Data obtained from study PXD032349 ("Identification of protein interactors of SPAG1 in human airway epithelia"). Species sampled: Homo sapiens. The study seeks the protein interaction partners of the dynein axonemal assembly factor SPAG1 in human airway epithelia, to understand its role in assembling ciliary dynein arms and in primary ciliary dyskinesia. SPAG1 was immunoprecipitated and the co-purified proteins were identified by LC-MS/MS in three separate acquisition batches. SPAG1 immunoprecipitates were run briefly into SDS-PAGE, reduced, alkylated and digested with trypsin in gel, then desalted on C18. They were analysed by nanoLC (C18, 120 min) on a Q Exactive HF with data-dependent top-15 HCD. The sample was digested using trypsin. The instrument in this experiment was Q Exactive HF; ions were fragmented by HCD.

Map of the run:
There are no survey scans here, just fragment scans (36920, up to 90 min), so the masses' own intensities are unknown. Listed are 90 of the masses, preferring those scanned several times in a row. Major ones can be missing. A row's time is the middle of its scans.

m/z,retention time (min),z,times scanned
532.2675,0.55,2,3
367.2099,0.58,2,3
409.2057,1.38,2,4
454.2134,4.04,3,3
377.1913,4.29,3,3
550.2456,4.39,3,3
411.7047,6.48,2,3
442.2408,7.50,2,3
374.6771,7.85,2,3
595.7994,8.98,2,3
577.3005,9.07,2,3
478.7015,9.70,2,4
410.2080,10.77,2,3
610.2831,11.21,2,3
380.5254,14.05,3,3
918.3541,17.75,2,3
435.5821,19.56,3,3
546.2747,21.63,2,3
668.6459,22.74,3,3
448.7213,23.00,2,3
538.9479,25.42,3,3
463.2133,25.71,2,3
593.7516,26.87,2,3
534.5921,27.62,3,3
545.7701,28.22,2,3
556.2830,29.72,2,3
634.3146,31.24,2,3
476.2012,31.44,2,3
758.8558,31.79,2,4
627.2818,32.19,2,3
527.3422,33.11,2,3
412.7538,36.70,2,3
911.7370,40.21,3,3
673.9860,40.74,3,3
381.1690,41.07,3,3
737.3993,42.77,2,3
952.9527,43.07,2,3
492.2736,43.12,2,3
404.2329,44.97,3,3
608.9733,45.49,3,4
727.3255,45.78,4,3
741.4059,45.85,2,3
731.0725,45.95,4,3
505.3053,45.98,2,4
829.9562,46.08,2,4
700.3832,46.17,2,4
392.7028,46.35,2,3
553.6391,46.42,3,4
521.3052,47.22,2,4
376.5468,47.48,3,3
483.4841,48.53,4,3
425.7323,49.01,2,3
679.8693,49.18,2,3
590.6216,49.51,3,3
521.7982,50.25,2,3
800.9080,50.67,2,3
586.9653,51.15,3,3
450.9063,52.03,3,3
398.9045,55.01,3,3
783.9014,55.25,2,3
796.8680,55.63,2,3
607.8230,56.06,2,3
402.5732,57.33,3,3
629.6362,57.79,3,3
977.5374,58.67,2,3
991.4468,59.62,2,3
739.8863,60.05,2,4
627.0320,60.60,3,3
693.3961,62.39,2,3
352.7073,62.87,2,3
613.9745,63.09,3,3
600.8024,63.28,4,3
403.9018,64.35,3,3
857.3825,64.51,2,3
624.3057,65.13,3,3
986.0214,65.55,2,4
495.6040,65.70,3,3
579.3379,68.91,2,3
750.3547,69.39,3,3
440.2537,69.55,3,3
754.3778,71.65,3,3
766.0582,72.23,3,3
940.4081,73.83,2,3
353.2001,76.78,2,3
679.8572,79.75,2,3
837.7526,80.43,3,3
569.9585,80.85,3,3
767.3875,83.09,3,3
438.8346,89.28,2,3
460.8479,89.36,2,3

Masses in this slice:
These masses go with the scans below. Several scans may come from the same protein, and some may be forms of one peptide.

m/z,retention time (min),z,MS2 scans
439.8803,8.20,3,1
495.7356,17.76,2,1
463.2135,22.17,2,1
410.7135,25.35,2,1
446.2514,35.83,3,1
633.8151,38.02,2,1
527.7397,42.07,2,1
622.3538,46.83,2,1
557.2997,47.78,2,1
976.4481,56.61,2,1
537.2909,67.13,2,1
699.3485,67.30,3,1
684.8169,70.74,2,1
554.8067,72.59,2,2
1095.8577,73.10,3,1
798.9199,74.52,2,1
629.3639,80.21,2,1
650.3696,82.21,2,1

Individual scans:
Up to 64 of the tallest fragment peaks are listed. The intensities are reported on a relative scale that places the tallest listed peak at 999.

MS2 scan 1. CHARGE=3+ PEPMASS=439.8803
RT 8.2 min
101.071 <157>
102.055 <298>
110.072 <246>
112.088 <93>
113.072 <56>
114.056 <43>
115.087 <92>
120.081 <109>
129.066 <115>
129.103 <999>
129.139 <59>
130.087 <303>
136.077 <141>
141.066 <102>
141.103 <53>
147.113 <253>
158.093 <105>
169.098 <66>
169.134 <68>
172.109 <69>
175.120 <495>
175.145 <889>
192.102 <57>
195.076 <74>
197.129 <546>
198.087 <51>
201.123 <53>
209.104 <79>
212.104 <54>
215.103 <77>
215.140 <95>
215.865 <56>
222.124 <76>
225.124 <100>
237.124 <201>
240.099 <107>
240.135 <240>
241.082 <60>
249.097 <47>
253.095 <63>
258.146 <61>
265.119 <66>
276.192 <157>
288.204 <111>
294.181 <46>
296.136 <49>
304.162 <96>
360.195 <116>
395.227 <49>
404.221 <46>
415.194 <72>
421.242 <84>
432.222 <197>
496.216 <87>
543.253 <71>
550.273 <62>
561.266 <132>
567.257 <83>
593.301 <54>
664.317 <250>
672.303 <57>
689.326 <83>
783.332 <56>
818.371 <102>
Putative peptide: ELEKEQEQER
Probability: 99%
Alternative assignments: none found
Ion assignments: [(101.071, "Q immonium"), (102.055, "a1+"), (112.088, "R-NH3 immonium"), (158.093, "y1-NH3+"), (175.120, "y1+"), (215.140, "a2+"), (225.124, "b2-H2O+"), (304.162, "y2+"), (415.194, "y3-NH3+"), (432.222, "y3+"), (543.253, "y4-H2O+"), (561.266, "y4+"), (672.303, "y5-NH3+"), (689.326, "y5+"), (818.371, "y6+")]

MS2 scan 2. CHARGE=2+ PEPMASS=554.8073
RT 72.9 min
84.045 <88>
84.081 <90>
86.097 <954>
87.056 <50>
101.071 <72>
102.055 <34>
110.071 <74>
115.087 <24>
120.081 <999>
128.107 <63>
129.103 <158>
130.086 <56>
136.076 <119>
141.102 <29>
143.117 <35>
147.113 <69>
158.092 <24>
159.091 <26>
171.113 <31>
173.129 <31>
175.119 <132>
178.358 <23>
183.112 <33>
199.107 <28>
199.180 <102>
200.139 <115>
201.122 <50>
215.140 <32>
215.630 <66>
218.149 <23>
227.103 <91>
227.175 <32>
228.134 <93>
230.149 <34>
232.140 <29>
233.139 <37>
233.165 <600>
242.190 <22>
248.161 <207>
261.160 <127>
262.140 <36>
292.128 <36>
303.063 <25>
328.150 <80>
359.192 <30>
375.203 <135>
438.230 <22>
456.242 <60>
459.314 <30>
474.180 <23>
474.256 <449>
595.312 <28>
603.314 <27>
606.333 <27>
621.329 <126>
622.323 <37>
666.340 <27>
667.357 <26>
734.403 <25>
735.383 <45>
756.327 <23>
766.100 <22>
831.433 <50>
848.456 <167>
Putative peptide: FINLFPETK
Probability: 99%
Alternative assignments: none found
Ion assignments: [(84.045, "E-H2O immonium"), (84.081, "K-NH3 immonium"), (86.097, "L/I immonium"), (87.056, "N immonium"), (102.055, "E immonium"), (120.081, "F immonium"), (129.103, "y1-H2O+"), (130.086, "y1-NH3+"), (147.113, "y1+"), (199.107, "int PE-CO"), (200.139, "int IN-CO"), (227.103, "int PE"), (228.134, "int IN"), (230.149, "y2-H2O+"), (233.165, "a2+"), (248.161, "y2+"), (261.160, "b2+"), (328.150, "int PET"), (359.192, "y3-H2O+"), (375.203, "b3+"), (456.242, "y4-H2O+"), (474.256, "y4+"), (603.314, "y5-H2O+"), (621.329, "y5+"), (734.403, "y6+"), (831.433, "y7-NH3+"), (848.456, "y7+")]

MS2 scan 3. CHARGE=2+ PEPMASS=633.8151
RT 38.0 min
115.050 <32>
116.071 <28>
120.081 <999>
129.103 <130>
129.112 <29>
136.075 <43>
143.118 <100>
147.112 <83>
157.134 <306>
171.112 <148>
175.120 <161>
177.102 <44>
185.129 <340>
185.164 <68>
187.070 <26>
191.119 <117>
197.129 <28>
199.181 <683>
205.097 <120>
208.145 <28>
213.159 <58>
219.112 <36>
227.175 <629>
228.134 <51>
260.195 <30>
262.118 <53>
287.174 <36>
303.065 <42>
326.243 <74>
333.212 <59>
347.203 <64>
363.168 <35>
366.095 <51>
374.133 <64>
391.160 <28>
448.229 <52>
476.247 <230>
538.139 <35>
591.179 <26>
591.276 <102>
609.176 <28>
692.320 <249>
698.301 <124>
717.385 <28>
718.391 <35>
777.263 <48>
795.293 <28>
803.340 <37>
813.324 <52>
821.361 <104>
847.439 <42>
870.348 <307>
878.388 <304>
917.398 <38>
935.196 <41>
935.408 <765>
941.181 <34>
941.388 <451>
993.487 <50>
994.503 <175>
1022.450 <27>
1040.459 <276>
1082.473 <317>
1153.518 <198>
Putative peptide: ILVAGDSM[+31.9898]DSVK
Probability: 85%
Alternative assignments: none found
Ion assignments: [(129.103, "y1-H2O+"), (147.112, "y1+"), (199.181, "a2+"), (227.175, "b2+"), (228.134, "int VAG"), (326.243, "b3+"), (333.212, "y3+"), (366.095, "int DSM[+31.9898]"), (698.301, "y6+"), (813.324, "y7+"), (870.348, "y8+"), (941.388, "y9+"), (1022.450, "y10-H2O+"), (1040.459, "y10+")]

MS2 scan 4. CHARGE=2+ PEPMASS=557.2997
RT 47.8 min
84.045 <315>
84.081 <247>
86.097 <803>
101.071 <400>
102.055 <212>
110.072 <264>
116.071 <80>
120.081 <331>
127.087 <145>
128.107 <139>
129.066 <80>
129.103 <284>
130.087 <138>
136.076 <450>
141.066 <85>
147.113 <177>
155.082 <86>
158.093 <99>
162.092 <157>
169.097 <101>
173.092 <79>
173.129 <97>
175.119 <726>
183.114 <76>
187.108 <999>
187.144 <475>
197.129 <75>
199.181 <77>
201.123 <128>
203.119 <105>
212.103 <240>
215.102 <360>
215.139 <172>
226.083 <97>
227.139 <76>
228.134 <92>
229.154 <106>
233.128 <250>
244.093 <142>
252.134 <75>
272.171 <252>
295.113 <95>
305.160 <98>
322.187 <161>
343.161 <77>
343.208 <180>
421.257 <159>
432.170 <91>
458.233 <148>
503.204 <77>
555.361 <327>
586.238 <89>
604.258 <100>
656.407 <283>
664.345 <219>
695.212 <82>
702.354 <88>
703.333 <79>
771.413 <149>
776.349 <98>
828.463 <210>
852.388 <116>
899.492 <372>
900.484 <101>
Putative peptide: DVAGDTPLAVR
Probability: 99%
Alternative assignments: none found
Ion assignments: [(86.097, "L/I immonium"), (158.093, "y1-NH3+"), (175.119, "y1+"), (187.108, "a2+"), (215.102, "b2+"), (228.134, "int VAG"), (244.093, "int AGD"), (343.161, "b4+"), (555.361, "y5+"), (656.407, "y6+"), (828.463, "y8+"), (899.492, "y9+")]
Likely interfering peptide: M[+15.9949]FHATVATENEVFR [z=3] - b2+ 295.113, y2+ 322.187, y3+ 421.257, b3+ 432.170, b4+ 503.204, b5+ 604.258, y5+ 664.345

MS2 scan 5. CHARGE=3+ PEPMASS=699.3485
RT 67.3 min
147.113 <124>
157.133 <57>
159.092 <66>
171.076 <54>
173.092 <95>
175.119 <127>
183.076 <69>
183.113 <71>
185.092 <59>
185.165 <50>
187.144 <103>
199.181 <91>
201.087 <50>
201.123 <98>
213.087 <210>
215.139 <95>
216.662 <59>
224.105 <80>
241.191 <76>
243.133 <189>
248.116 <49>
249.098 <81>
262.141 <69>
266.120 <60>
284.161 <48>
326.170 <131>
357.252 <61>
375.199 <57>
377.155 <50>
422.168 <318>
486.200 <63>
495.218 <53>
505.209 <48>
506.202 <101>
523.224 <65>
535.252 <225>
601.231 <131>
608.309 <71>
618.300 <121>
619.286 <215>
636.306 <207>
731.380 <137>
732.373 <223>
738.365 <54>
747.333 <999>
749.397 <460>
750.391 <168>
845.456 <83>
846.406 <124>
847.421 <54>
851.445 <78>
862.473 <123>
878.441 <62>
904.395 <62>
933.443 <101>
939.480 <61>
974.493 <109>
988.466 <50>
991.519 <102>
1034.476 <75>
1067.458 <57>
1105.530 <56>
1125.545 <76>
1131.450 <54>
Putative peptide: QHQELILEATSVPDIC[+57.0215]DK
Probability: 99%
Alternative assignments: none found
Ion assignments: [(147.113, "y1+"), (173.092, "int AT"), (183.076, "int EA-H2O"), (185.092, "int PD-CO"), (201.087, "int EA"), (213.087, "int PD"), (215.139, "int EL-CO"), (243.133, "int EL"), (248.116, "b2-H2O+"), (249.098, "b2-NH3+"), (262.141, "y2+"), (266.120, "b2+"), (284.161, "int SVP"), (326.170, "int PDI"), (375.199, "b6++"), (377.155, "b3-NH3+"), (422.168, "y3+"), (486.200, "int PDIC[+57.0215]"), (505.209, "b4-H2O+"), (506.202, "b4-NH3+"), (523.224, "b4+"), (535.252, "y4+"), (601.231, "int PDIC[+57.0215]D"), (618.300, "b5-H2O+"), (619.286, "b5-NH3+"), (636.306, "b5+"), (731.380, "b6-H2O+"), (732.373, "b6-NH3+"), (747.333, "y6+"), (749.397, "b6+"), (845.456, "b7-NH3+"), (846.406, "y7+"), (862.473, "b7+"), (933.443, "y8+"), (974.493, "b8-NH3+"), (991.519, "b8+"), (1034.476, "y9+"), (1105.530, "y10+")]

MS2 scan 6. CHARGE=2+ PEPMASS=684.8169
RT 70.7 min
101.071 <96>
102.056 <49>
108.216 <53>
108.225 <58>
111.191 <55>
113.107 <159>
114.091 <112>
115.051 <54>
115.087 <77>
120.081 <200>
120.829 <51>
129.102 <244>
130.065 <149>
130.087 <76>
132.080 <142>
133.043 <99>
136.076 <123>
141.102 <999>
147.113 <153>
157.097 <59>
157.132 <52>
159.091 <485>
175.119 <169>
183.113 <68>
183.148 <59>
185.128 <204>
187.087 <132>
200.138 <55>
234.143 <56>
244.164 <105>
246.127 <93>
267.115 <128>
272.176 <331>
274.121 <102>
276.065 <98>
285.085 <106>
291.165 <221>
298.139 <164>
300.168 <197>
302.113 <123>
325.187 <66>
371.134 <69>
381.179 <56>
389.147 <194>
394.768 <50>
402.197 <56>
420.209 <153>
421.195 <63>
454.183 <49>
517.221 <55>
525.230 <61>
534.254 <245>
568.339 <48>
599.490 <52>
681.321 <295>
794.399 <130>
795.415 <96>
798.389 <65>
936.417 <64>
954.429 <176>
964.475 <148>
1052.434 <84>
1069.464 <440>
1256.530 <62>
Putative peptide: IWDC[+57.0215]LFNEGSK
Probability: 99%
Alternative assignments: none found
Ion assignments: [(102.056, "E immonium"), (120.081, "F immonium"), (129.102, "y1-H2O+"), (130.087, "y1-NH3+"), (133.043, "C(cam) immonium"), (147.113, "y1+"), (159.091, "W immonium"), (234.143, "y2+"), (272.176, "a2+"), (291.165, "y3+"), (300.168, "b2+"), (389.147, "int DC[+57.0215]L"), (402.197, "y4-H2O+"), (420.209, "y4+"), (517.221, "y5-NH3+"), (534.254, "y5+"), (681.321, "y6+"), (794.399, "y7+"), (936.417, "y8-H2O+"), (954.429, "y8+"), (1052.434, "y9-NH3+"), (1069.464, "y9+")]

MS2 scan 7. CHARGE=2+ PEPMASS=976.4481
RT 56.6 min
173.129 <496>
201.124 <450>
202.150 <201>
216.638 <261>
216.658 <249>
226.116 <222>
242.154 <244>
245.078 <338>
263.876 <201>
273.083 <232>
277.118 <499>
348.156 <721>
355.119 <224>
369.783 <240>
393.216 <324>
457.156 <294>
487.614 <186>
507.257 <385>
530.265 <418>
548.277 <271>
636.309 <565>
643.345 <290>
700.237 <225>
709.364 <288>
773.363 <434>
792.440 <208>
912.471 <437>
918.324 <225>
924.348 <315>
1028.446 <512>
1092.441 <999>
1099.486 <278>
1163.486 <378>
Putative peptide: TVFEALQAPAC[+47.9847]HENM[+15.9949]VK
Probability: 90%
Alternative assignments: none found
Ion assignments: [(173.129, "a2+"), (201.124, "b2+"), (277.118, "int FE"), (348.156, "int FEA"), (393.216, "y3+"), (507.257, "y4+"), (530.265, "b5-H2O+"), (548.277, "b5+"), (636.309, "y5+"), (643.345, "b6-H2O+"), (700.237, "int PAC[+47.9847]HEN"), (709.364, "y6-CH4SO+"), (773.363, "y6+"), (924.348, "y7+"), (1028.446, "y9-CH4SO+"), (1092.441, "y9+"), (1099.486, "y10-CH4SO+"), (1163.486, "y10+")]

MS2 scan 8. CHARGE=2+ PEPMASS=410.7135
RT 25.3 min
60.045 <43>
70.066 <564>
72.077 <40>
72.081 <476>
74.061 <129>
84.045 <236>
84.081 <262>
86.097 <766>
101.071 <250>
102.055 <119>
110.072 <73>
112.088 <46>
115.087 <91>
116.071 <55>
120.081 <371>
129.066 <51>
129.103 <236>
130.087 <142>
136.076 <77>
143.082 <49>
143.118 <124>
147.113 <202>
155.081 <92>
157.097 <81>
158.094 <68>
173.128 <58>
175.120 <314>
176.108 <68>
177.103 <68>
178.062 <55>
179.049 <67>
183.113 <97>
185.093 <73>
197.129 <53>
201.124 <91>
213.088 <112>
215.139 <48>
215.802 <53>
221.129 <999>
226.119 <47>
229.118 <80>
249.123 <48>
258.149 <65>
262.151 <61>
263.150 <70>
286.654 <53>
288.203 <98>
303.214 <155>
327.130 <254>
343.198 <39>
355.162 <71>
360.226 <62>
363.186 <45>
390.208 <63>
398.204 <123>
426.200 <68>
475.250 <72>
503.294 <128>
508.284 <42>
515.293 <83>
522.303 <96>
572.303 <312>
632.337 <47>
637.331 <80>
Putative peptide: TFPDNVK
Probability: 90%
Alternative assignments: none found
Ion assignments: [(70.066, "P immonium"), (72.081, "V immonium"), (74.061, "a1+"), (84.081, "K-NH3 immonium"), (120.081, "F immonium"), (129.103, "y1-H2O+"), (130.087, "y1-NH3+"), (147.113, "y1+"), (221.129, "a2+"), (249.123, "b2+"), (286.654, "y5++"), (327.130, "int PDN"), (343.198, "y3-NH3+"), (360.226, "y3+"), (426.200, "int PDNV"), (475.250, "y4+"), (572.303, "y5+")]

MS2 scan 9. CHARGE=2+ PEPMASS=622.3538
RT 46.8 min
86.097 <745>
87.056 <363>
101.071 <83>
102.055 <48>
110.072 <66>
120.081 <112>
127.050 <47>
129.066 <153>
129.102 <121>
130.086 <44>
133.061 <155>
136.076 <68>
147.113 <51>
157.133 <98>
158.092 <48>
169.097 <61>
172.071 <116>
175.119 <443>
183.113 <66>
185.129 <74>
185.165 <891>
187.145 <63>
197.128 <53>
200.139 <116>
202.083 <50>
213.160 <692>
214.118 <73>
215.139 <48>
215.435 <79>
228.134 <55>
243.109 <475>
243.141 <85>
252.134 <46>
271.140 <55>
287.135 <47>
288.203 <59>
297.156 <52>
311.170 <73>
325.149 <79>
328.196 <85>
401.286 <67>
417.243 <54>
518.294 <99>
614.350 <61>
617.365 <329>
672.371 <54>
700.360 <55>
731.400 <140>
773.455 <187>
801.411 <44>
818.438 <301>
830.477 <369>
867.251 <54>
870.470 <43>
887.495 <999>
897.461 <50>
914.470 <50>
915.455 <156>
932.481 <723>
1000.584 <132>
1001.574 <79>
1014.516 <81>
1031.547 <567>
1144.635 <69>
Putative peptide: VLVNSNSELIR
Probability: 99%
Alternative assignments: none found
Ion assignments: [(86.097, "L/I immonium"), (87.056, "N immonium"), (102.055, "E immonium"), (158.092, "y1-NH3+"), (175.119, "y1+"), (185.165, "a2+"), (202.083, "int NS"), (213.160, "b2+"), (214.118, "int VN"), (288.203, "y2+"), (401.286, "y3+"), (617.365, "y5+"), (731.400, "y6+"), (801.411, "y7-NH3+"), (818.438, "y7+"), (914.470, "y8-H2O+"), (915.455, "y8-NH3+"), (932.481, "y8+"), (1014.516, "y9-NH3+"), (1031.547, "y9+"), (1144.635, "y10+")]

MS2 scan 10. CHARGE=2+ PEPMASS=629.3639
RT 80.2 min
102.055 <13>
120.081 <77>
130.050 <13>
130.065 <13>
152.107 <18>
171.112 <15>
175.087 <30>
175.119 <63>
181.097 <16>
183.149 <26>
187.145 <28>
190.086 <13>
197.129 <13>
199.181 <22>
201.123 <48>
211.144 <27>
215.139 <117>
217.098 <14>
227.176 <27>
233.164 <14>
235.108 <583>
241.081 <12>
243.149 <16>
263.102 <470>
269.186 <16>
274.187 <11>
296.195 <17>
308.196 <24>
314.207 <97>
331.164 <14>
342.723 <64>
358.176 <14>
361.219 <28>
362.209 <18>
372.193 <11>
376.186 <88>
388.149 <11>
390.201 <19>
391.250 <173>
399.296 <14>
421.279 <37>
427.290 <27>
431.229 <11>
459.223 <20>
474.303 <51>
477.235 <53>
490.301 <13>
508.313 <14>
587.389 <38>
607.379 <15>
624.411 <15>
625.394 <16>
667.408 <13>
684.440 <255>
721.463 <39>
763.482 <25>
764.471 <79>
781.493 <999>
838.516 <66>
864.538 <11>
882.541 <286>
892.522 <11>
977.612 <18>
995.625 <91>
Putative peptide: DFLTPPLLSVR
Probability: 99%
Alternative assignments: none found
Ion assignments: [(120.081, "F immonium"), (175.119, "y1+"), (183.149, "int PL-CO"), (187.145, "int LT-CO"), (197.129, "int LT-H2O"), (199.181, "int LL-CO"), (201.123, "int LS"), (211.144, "int PL"), (215.139, "int LT"), (227.176, "int LL"), (235.108, "a2+"), (263.102, "b2+"), (274.187, "y2+"), (296.195, "int LLS-H2O"), (308.196, "int PPL"), (314.207, "int LLS"), (342.723, "y6++"), (358.176, "b3-H2O+"), (361.219, "y3+"), (362.209, "int FLT"), (376.186, "b3+"), (391.250, "y7++"), (421.279, "int PPLL"), (459.223, "b4-H2O+"), (474.303, "y4+"), (477.235, "b4+"), (508.313, "int PPLLS"), (587.389, "y5+"), (607.379, "int PPLLSV"), (667.408, "y6-NH3+"), (684.440, "y6+"), (763.482, "y7-H2O+"), (764.471, "y7-NH3+"), (781.493, "y7+"), (864.538, "y8-H2O+"), (882.541, "y8+"), (977.612, "y9-H2O+"), (995.625, "y9+")]

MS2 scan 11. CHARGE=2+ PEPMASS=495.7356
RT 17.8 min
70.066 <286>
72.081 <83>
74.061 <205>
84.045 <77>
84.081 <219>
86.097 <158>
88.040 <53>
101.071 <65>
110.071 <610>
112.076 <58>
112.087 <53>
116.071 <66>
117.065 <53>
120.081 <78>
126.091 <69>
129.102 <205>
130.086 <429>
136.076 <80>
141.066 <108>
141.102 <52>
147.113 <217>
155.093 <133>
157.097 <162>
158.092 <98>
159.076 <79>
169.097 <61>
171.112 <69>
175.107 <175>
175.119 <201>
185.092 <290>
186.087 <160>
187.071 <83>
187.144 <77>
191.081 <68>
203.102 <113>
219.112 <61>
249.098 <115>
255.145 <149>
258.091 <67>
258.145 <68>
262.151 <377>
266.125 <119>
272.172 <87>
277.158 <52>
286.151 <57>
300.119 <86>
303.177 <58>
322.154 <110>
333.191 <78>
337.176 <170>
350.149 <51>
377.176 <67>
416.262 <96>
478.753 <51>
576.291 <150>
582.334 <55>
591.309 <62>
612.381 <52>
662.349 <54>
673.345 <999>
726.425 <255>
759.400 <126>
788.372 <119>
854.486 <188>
Putative peptide: TTDPC[+57.0215]LQR
Probability: 99%
Alternative assignments: none found
Ion assignments: [(70.066, "P immonium"), (74.061, "a1+"), (84.045, "Q-NH3 immonium"), (86.097, "L/I immonium"), (88.040, "D immonium"), (101.071, "Q immonium"), (112.087, "R-NH3 immonium"), (158.092, "y1-NH3+"), (175.107, "a2+"), (175.119, "y1+"), (185.092, "b2-H2O+"), (203.102, "b2+"), (286.151, "y2-NH3+"), (300.119, "b3-H2O+"), (303.177, "y2+"), (337.176, "y5++"), (416.262, "y3+"), (576.291, "y4+"), (673.345, "y5+"), (788.372, "y6+")]

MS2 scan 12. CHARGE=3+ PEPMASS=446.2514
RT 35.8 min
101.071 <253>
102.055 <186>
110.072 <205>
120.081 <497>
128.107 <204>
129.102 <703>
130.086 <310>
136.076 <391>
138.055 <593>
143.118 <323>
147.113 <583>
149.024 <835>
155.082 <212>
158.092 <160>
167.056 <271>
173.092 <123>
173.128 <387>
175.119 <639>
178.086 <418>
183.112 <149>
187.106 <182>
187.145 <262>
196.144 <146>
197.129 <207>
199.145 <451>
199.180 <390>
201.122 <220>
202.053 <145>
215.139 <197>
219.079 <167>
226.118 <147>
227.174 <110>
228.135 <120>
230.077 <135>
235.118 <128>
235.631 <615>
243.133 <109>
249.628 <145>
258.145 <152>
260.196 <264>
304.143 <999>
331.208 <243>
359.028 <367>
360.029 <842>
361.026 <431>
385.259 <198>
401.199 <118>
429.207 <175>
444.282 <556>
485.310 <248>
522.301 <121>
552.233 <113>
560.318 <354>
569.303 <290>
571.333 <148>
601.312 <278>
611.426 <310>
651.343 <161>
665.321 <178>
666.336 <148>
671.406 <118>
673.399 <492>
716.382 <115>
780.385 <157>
Putative peptide: RM[+15.9949]PPPANLPSLK
Probability: 99%
Alternative assignments: none found
Ion assignments: [(129.102, "y1-H2O+"), (130.086, "y1-NH3+"), (147.113, "y1+"), (249.628, "b4++"), (260.196, "y2+"), (304.143, "b2+"), (401.199, "b3+"), (444.282, "y4+"), (666.336, "b6+"), (671.406, "y6+"), (716.382, "b7-CH4SO+"), (780.385, "b7+")]

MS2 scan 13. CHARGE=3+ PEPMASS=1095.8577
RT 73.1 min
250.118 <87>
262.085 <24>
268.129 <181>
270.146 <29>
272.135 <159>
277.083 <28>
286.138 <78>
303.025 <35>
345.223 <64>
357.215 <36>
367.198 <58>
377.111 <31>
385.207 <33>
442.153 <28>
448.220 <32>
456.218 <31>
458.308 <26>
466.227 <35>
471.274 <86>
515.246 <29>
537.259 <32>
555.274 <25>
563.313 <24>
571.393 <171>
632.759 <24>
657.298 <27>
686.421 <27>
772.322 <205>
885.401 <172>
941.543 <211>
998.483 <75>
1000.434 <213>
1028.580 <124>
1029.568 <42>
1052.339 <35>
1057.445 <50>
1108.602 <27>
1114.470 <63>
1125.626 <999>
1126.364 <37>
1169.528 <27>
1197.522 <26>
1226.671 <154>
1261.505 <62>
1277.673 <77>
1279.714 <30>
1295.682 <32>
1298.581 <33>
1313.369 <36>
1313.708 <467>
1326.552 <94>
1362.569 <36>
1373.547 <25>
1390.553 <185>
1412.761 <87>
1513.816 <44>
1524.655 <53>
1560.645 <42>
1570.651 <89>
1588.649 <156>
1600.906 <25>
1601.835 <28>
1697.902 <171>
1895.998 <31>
Putative peptide: RDPSSNDIN[+0.9840]GGM[+15.9949]EPTPSTVSTPSPSADLLGLR
Probability: 99%
Alternative assignments: none found
Ion assignments: [(262.085, "int GGM[+15.9949]"), (272.135, "b2+"), (277.083, "int M[+15.9949]E"), (286.138, "int IN[+0.9840]G"), (345.223, "y3+"), (377.111, "int N[+0.9840]GGM[+15.9949]"), (385.207, "int PSTV"), (456.218, "b4+"), (458.308, "y4+"), (471.274, "y9++"), (563.313, "y11++"), (571.393, "y5+"), (657.298, "b6+"), (686.421, "y6+"), (772.322, "b7+"), (885.401, "b8+"), (941.543, "y9+"), (1000.434, "b9+"), (1028.580, "y10+"), (1057.445, "b10+"), (1108.602, "y11-NH3+"), (1114.470, "b11+"), (1125.626, "y11+"), (1226.671, "y12+"), (1261.505, "b12+"), (1295.682, "y13-H2O+"), (1313.708, "y13+"), (1326.552, "b13-CH4SO+"), (1390.553, "b13+"), (1412.761, "y14+"), (1513.816, "y15+"), (1524.655, "b15-CH4SO+"), (1570.651, "b15-H2O+"), (1588.649, "b15+"), (1697.902, "y17+"), (1895.998, "y19+")]

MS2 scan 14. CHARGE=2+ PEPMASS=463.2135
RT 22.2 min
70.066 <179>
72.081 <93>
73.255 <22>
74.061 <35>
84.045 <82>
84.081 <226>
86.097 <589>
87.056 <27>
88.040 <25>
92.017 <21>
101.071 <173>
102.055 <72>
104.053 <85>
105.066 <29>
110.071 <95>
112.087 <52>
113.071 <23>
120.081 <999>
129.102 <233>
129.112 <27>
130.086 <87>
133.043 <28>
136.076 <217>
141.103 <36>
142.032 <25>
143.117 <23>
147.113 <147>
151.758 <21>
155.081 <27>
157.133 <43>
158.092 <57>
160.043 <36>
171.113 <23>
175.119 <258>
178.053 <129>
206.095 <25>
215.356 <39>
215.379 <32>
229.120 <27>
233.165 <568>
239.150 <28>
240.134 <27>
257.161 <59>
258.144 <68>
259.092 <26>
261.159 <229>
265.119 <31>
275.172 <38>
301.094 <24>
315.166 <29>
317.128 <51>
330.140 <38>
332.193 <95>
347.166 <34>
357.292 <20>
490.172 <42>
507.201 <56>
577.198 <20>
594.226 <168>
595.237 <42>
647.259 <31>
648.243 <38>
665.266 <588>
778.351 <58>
Putative peptide: FLASC[+57.0215]GDR
Probability: 99%
Alternative assignments: none found
Ion assignments: [(86.097, "L/I immonium"), (88.040, "D immonium"), (112.087, "R-NH3 immonium"), (120.081, "F immonium"), (129.112, "R immonium"), (133.043, "C(cam) immonium"), (158.092, "y1-NH3+"), (175.119, "y1+"), (233.165, "a2+"), (261.159, "b2+"), (330.140, "y3-NH3+"), (332.193, "b3+"), (347.166, "y3+"), (490.172, "y4-NH3+"), (507.201, "y4+"), (577.198, "y5-NH3+"), (594.226, "y5+"), (647.259, "y6-H2O+"), (648.243, "y6-NH3+"), (665.266, "y6+"), (778.351, "y7+")]

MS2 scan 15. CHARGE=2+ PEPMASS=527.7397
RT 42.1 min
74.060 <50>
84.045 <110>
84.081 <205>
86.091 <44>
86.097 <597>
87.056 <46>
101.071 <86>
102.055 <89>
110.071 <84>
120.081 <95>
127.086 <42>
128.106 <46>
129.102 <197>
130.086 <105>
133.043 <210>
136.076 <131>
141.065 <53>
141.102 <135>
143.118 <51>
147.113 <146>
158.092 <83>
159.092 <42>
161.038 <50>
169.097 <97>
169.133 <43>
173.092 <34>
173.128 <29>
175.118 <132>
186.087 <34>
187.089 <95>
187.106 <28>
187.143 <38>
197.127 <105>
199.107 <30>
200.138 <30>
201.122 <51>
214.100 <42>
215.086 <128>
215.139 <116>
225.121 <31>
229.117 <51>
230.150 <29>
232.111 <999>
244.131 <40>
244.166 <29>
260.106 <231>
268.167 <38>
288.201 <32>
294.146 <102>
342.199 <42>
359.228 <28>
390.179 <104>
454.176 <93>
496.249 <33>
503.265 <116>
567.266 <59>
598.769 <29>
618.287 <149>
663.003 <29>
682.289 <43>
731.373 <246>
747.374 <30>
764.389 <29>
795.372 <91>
Putative peptide: C[+57.0215]VIDIC[+57.0215]M[+15.9949]K
Probability: 99%
Alternative assignments: none found
Ion assignments: [(84.081, "K-NH3 immonium"), (86.097, "L/I immonium"), (129.102, "y1-H2O+"), (130.086, "y1-NH3+"), (133.043, "a1+"), (147.113, "y1+"), (201.122, "int ID-CO"), (229.117, "int ID"), (230.150, "y2-CH4SO+"), (232.111, "a2+"), (260.106, "b2+"), (294.146, "y2+"), (342.199, "int IDI"), (390.179, "y3-CH4SO+"), (454.176, "y3+"), (503.265, "y4-CH4SO+"), (567.266, "y4+"), (618.287, "y5-CH4SO+"), (682.289, "y5+"), (731.373, "y6-CH4SO+"), (795.372, "y6+")]

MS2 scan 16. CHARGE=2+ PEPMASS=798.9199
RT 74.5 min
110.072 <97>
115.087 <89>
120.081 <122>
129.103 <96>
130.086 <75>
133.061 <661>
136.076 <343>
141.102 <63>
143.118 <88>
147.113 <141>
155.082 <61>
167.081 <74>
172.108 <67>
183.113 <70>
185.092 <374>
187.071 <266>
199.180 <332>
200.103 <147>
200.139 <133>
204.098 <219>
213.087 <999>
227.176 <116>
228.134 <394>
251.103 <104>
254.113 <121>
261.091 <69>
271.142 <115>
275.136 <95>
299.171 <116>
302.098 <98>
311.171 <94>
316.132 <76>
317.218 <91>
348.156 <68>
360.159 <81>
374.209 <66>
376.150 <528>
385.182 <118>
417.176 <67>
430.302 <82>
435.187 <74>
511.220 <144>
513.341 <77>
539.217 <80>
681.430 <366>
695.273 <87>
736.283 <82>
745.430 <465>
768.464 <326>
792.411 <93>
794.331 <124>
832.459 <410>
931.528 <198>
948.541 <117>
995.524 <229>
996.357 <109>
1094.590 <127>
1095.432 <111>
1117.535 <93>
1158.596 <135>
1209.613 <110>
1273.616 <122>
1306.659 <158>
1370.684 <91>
Putative peptide: ILPDYYSPAM[+15.9949]LGLK
Probability: 99%
Alternative assignments: none found
Ion assignments: [(129.103, "y1-H2O+"), (130.086, "y1-NH3+"), (136.076, "Y immonium"), (147.113, "y1+"), (199.180, "a2+"), (227.176, "b2+"), (316.132, "int PAM[+15.9949]"), (317.218, "y3+"), (348.156, "int YSP"), (376.150, "int PDY"), (430.302, "y4+"), (511.220, "int YYSP"), (513.341, "y5-CH4SO+"), (539.217, "int PDYY"), (681.430, "y7-CH4SO+"), (745.430, "y7+"), (768.464, "y8-CH4SO+"), (832.459, "y8+"), (931.528, "y9-CH4SO+"), (995.524, "y9+"), (1094.590, "y10-CH4SO+"), (1158.596, "y10+"), (1209.613, "y11-CH4SO+"), (1273.616, "y11+")]

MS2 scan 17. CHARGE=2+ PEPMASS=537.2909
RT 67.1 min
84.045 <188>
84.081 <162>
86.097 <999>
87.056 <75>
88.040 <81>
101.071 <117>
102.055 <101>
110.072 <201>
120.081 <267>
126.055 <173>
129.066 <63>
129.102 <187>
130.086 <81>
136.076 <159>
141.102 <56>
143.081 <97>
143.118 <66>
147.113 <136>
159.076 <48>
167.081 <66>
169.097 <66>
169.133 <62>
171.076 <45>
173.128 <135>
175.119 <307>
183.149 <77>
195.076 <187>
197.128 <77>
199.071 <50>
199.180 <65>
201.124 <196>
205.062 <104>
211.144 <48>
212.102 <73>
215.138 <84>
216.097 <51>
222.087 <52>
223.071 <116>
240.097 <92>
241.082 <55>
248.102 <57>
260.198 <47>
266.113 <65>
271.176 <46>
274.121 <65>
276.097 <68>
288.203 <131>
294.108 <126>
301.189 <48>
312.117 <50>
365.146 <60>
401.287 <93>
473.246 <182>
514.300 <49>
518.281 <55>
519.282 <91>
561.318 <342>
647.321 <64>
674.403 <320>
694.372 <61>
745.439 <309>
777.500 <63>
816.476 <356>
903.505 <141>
Putative peptide: [+42.0106]-QSAALC[+57.0215]LLR
Probability: 85%
Alternative assignments: none found
Ion assignments: [(84.045, "Q-NH3 immonium"), (86.097, "L/I immonium"), (101.071, "Q immonium"), (143.081, "a1+"), (159.076, "int SA"), (171.076, "b1+"), (175.119, "y1+"), (240.097, "b2-H2O+"), (241.082, "b2-NH3+"), (271.176, "y2-NH3+"), (274.121, "int LC[+57.0215]"), (288.203, "y2+"), (312.117, "b3-NH3+"), (401.287, "y3+"), (561.318, "y4+"), (674.403, "y5+"), (745.439, "y6+"), (816.476, "y7+"), (903.505, "y8+")]

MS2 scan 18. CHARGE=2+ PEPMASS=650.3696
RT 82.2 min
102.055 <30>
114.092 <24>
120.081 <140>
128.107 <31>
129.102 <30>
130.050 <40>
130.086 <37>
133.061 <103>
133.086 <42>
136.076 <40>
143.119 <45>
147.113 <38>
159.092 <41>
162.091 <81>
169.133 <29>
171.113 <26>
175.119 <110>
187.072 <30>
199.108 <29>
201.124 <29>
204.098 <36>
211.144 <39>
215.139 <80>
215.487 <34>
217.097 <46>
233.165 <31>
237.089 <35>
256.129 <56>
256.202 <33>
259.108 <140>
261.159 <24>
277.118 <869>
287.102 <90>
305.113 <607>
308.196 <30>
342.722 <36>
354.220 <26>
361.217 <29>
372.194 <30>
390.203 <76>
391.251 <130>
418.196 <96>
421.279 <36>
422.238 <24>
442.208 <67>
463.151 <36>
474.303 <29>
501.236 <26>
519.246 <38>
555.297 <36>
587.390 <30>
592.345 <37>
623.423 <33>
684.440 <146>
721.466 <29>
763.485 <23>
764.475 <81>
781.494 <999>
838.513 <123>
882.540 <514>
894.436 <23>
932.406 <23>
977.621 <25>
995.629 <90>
Compared with scan 10, this peptide measures about 42.01 Da heavier. The peaks in common include scan 10's y4+, y5+, y6+, y6++, y7+, y7++, y8+ and y9+. Moved by the same mass: that scan's b2+ to 305.113, b3+ to 418.196, b4+ to 519.246.
Putative peptide: [+42.0106]-DFLTPPLLSVR
Probability: 75%
Alternative assignments: none found
Ion assignments: [(120.081, "F immonium"), (130.050, "a1+"), (171.113, "int TP-CO"), (175.119, "y1+"), (199.108, "int TP"), (201.124, "int LS"), (211.144, "int PL"), (215.139, "int LT"), (233.165, "int FL-CO"), (261.159, "int FL"), (277.118, "a2+"), (287.102, "b2-H2O+"), (305.113, "b2+"), (308.196, "int PPL"), (342.722, "y6++"), (361.217, "y3+"), (390.203, "a3+"), (391.251, "y7++"), (418.196, "b3+"), (421.279, "int PPLL"), (474.303, "y4+"), (501.236, "b4-H2O+"), (519.246, "b4+"), (587.390, "y5+"), (684.440, "y6+"), (763.485, "y7-H2O+"), (764.475, "y7-NH3+"), (781.494, "y7+"), (882.540, "y8+"), (977.621, "y9-H2O+"), (995.629, "y9+")]

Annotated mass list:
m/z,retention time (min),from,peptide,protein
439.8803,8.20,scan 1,ELEKEQEQER,PRRC2C
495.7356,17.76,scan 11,TTDPC[+57.0215]LQR,GRTP1
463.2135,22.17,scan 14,FLASC[+57.0215]GDR,TBL2
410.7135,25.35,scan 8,TFPDNVK,GRTP1
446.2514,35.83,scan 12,RM[+15.9949]PPPANLPSLK,PRRC2C (or a close relative)
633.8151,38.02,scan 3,ILVAGDSM[+31.9898]DSVK,AP2A1
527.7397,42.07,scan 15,C[+57.0215]VIDIC[+57.0215]M[+15.9949]K,EIF3D
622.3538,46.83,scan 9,VLVNSNSELIR,AP2A1 (or a close relative)
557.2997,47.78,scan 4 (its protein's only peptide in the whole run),DVAGDTPLAVR,MAGIX (rests on one peptide)
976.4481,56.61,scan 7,TVFEALQAPAC[+47.9847]HENM[+15.9949]VK,AP2A1
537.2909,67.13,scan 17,[+42.0106]-QSAALC[+57.0215]LLR,AP2A1 (or a close relative)
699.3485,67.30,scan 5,QHQELILEATSVPDIC[+57.0215]DK,GRTP1
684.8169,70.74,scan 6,IWDC[+57.0215]LFNEGSK,GRTP1
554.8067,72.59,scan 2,FINLFPETK,AP2A1
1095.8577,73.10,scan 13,RDPSSNDIN[+0.9840]GGM[+15.9949]EPTPSTVSTPSPSADLLGLR,AP2A1
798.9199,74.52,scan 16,ILPDYYSPAM[+15.9949]LGLK,GRTP1
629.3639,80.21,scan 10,DFLTPPLLSVR,AP2A1
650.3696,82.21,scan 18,[+42.0106]-DFLTPPLLSVR (uncertain),"AP2A1, if the peptide is right"

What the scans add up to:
- Scans 1 and 12: 2 peptides of Protein PRRC2C (PRRC2C, Q9Y520). These scans cover residues 53-64 and 518-527 of its 2896 residues. 1 of the peptides could also come from a close relative.
- Scans 2, 3, 7, 9, 10, 13 and 17: 7 peptides of AP-2 complex subunit alpha-1 (AP2A1, O95782). These scans cover residues 100-110, 154-174, 482-498, 548-556, 633-664 and 833-843 of its 977 residues. 2 of the peptides could also come from a close relative. Scan 18 may belong here too.
- Scans 5, 6, 8, 11 and 16: 5 peptides of Growth hormone-regulated TBC protein 1 (GRTP1, Q5TC63). These scans cover residues 118-124, 128-135, 185-198, 250-260 and 272-289 of its 336 residues.